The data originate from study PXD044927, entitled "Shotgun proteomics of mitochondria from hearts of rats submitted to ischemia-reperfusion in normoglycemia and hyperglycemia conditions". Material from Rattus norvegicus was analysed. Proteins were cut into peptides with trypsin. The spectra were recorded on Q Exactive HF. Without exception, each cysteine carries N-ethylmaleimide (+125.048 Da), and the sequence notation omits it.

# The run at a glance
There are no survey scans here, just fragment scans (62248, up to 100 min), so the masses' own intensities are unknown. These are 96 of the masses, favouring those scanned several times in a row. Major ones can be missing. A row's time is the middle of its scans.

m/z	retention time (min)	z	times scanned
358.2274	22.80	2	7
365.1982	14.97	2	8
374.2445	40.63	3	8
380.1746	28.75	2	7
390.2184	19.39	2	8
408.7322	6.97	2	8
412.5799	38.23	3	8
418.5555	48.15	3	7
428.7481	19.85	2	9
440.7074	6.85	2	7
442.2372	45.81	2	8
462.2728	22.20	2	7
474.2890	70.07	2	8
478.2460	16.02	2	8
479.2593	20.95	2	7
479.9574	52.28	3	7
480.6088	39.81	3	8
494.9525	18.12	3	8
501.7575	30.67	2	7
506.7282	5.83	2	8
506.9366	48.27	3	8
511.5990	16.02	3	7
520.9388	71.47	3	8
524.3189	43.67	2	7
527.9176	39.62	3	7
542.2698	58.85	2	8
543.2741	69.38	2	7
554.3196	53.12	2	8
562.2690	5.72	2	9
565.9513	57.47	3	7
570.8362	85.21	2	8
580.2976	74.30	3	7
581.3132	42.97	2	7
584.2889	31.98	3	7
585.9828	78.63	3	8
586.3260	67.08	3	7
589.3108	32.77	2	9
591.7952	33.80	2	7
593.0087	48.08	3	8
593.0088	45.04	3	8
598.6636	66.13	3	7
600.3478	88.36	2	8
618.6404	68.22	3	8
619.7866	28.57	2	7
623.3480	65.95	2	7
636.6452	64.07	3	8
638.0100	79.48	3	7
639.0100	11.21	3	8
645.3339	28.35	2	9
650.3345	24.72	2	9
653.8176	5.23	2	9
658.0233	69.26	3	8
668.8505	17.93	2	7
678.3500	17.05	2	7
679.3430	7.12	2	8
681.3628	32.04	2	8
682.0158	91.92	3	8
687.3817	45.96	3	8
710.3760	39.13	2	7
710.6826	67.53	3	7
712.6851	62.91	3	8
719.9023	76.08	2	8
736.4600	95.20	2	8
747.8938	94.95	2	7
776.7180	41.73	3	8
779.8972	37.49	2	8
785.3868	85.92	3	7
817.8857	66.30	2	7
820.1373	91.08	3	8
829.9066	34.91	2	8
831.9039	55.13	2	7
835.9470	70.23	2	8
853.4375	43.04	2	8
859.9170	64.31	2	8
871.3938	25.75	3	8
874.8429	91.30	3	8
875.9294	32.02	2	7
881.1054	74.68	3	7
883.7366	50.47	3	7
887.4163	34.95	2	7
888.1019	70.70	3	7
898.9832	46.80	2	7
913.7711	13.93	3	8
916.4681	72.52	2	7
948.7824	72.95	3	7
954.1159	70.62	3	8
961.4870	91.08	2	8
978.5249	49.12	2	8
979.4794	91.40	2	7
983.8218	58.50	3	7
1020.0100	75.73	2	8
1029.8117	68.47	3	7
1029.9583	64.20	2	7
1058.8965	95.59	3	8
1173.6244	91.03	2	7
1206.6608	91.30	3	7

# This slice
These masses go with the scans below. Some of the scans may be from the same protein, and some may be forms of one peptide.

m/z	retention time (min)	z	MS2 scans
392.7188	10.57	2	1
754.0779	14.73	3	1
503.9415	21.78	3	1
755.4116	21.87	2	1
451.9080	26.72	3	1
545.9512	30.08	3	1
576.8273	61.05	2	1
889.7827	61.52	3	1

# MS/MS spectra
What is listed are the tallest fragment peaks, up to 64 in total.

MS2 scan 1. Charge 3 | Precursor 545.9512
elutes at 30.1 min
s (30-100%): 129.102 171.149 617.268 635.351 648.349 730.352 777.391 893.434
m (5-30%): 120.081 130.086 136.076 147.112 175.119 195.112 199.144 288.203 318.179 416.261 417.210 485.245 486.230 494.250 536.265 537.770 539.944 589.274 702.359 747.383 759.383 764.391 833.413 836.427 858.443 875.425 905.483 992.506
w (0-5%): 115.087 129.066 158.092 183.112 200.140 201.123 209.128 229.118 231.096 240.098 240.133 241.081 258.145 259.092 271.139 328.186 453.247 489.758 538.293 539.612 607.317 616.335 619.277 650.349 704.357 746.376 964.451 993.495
Ion assignments: 158.092: y1-NH3 | 175.119: y1 | 288.203: y2 | 416.261: y3 | 453.247: y7++ | 485.245: b8-H2O++ | 486.230: b4 | 494.250: b8++ | 536.265: b9-NH3++ | 539.612: p-H2O+++ | 539.944: p-NH3+++ | 589.274: a5 | 617.268: b5 | 648.349: y5 | 702.359: a6 | 704.357: y11++ | 730.352: b6 | 759.383: y6-H2O | 777.391: y6 | 858.443: b7 | 905.483: y7
Likeliest peptide: AREEMIKETMQIR at M+1
Match confidence: 99%
Other candidates: none found

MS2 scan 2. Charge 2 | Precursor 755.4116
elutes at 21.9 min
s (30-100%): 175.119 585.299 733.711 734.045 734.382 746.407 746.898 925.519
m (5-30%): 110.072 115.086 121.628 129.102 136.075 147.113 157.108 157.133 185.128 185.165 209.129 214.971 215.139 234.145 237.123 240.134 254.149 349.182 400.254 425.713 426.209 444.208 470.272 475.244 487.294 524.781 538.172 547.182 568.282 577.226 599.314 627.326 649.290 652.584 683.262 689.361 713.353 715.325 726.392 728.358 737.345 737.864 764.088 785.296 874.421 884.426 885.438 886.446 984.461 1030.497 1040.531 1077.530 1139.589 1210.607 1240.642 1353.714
Ion assignments: 110.072: imm H | 157.108: y1-H2O | 157.133: int. LA-CO | 175.119: y1 | 185.128: int. LA | 349.182: y3 | 425.713: b8++ | 470.272: b4 | 475.244: b9++ | 524.781: b10++ | 585.299: b5 | 713.353: b7 | 746.407: p-H2O++ | 746.898: p-NH3++ | 925.519: y9 | 1240.642: y12 | 1353.714: y13
Likeliest peptide: RLAEDGAHVVISSR
Match confidence: 99%
Other candidates: none found

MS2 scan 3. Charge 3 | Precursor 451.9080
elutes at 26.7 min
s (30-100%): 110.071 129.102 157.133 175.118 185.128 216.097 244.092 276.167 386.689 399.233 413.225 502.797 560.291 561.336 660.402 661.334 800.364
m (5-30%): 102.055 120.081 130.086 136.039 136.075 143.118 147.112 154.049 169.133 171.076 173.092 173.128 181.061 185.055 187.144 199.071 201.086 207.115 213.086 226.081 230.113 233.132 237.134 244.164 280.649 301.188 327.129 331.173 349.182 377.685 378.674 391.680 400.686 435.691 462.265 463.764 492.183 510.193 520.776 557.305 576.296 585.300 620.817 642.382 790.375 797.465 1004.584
Ion assignments: 102.055: imm E | 110.071: imm H | 157.133: a2 | 175.118: y1 | 185.128: b2 | 244.092: int. DGA | 331.173: y3-H2O | 349.182: y3 | 399.233: y7++ | 462.265: y4 | 520.776: y10++ | 561.336: y5 | 576.296: y11-H2O++ | 585.300: y11++ | 620.817: y12++ | 660.402: y6 | 797.465: y7
Likeliest peptide: LAEDGAHVVISSR
Match confidence: 99%
Other candidates: none found

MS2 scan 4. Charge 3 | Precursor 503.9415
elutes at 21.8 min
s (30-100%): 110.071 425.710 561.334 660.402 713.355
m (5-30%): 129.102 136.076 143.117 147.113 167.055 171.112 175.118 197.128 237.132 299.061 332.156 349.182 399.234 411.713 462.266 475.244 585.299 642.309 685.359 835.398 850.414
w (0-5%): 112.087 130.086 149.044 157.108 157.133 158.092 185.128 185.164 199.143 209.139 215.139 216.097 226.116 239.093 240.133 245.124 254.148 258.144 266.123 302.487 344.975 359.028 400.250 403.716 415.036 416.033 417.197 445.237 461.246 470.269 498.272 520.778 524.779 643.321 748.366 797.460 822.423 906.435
Same neutral mass as scan 2, at another charge and at about the same time. The peaks in common include scan 2's b4, b5, b7, b8++, b9++, b10++, y1 and y3.
Ion assignments: 110.071: imm H | 112.087: imm R-NH3 | 157.108: y1-H2O | 157.133: int. LA-CO | 158.092: y1-NH3 | 175.118: y1 | 185.128: int. LA | 199.143: int. VV | 209.139: int. HV-CO | 237.132: int. HV | 245.124: y2-NH3 | 266.123: int. GAH | 332.156: y3-NH3 | 349.182: y3 | 399.234: y7++ | 417.197: b8-NH3++ | 425.710: b8++ | 445.237: y4-NH3 | 462.266: y4 | 470.269: b4 | 475.244: b9++ | 520.778: y10++ | 524.779: b10++ | 561.334: y5 | 585.299: b5 | 660.402: y6 | 685.359: a7 | 713.355: b7 | 797.460: y7 | 822.423: a8 | 850.414: b8
Likeliest peptide: RLAEDGAHVVISSR
Match confidence: 99%
Other candidates: none found

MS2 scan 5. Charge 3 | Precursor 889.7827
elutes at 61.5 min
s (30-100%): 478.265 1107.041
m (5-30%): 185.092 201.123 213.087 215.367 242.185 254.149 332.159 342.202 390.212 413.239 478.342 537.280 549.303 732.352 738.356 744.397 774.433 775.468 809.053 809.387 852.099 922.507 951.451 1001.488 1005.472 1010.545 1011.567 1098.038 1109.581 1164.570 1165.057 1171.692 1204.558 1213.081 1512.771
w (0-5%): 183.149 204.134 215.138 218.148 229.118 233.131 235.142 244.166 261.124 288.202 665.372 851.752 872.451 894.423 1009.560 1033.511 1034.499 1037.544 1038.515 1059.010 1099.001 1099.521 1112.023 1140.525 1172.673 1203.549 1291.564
Ion assignments: none made
Likeliest peptide: unidentified

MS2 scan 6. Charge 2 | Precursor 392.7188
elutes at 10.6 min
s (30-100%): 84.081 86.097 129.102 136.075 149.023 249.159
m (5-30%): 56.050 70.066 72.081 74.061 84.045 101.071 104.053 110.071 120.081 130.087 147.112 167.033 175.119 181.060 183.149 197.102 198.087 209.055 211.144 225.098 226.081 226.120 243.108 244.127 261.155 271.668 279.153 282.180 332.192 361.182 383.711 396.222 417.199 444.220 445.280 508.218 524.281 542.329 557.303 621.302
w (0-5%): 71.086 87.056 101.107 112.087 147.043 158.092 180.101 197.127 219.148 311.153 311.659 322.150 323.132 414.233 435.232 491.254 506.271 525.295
Ion assignments: 70.066: imm P | 84.045: imm Q-NH3 | 84.081: imm K-NH3 | 86.097: imm L/I | 87.056: imm N | 101.071: a1 | 101.107: imm K | 129.102: y1-H2O | 130.087: y1-NH3 | 147.112: y1 | 225.098: b2-H2O | 226.081: b2-NH3 | 243.108: b2 | 244.127: y2-NH3 | 261.155: y2 | 271.668: y5++ | 282.180: int. PLA | 322.150: b3-H2O | 323.132: b3-NH3 | 332.192: y3 | 383.711: p-H2O++ | 396.222: int. NPLA | 435.232: b4-H2O | 445.280: y4 | 506.271: b5-H2O | 524.281: b5 | 542.329: y5 | 621.302: b6-NH3
Likeliest peptide: QNPLANK
Match confidence: 99%
Other candidates: none found

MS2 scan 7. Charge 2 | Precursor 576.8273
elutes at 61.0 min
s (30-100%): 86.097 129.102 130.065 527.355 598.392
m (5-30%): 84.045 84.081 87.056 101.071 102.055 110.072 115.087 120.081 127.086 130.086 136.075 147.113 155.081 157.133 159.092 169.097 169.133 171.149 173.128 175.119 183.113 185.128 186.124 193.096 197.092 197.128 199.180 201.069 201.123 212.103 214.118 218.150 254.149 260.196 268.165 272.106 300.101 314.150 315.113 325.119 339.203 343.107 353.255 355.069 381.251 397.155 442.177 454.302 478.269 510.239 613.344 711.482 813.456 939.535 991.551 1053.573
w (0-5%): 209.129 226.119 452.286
Ion assignments: 84.081: imm K-NH3 | 86.097: imm L/I | 87.056: imm N | 129.102: y1-H2O | 130.086: y1-NH3 | 147.113: y1 | 186.124: a2 | 197.092: b2-NH3 | 214.118: b2 | 226.119: int. APG | 260.196: y2 | 268.165: int. PGL | 339.203: int. LAPG | 381.251: int. PGLI | 442.177: b3 | 510.239: int. CLAP | 527.355: y5 | 598.392: y6 | 711.482: y7 | 939.535: y8 | 1053.573: y9
Likeliest peptide: VNCLAPGLIK
Match confidence: 98%
Other candidates: none found

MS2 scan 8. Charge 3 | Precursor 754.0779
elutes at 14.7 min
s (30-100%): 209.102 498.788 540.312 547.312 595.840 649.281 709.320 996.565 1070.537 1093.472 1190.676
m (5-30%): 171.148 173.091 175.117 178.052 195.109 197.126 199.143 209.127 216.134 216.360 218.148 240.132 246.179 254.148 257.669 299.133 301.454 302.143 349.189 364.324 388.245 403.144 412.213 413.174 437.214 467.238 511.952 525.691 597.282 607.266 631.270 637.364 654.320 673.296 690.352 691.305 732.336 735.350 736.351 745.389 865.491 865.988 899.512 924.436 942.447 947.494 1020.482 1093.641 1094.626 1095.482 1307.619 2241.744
Ion assignments: 173.091: a2 | 246.179: y2 | 403.144: b4 | 412.213: int. PVSQ | 498.788: y9++ | 540.312: int. PVSQK | 547.312: y10++ | 595.840: y11++ | 637.364: int. PVSQKP | 865.491: y16++ | 865.988: y16++ iso1 | 899.512: y8 | 924.436: b9-H2O | 942.447: b9 | 996.565: y9 | 1070.537: b10 | 1190.676: y11
Likeliest peptide: EADSKPVSQKPPPPAEKVEVK
Match confidence: 90%
Other candidates: none found

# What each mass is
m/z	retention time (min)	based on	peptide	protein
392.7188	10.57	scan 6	QNPLANK	Dhrs4
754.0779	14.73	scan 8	EADSKPVSQKPPPPAEKVEVK	Bag3
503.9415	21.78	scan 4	RLAEDGAHVVISSR	Dhrs4
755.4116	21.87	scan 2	RLAEDGAHVVISSR	Dhrs4
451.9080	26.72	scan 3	LAEDGAHVVISSR	Dhrs4
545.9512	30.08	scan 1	AREEMIKETMQIR at M+1	Dhrs4
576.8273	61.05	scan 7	VNCLAPGLIK	Dhrs4
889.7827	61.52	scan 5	unknown	-

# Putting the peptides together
- Scans 1, 2, 3, 4, 6 and 7: 5 peptides of Dehydrogenase/reductase SDR family member 4 (Dhrs4, Q8VID1). These scans cover residues 28-34, 52-65, 208-217 and 229-241 of its 279 residues.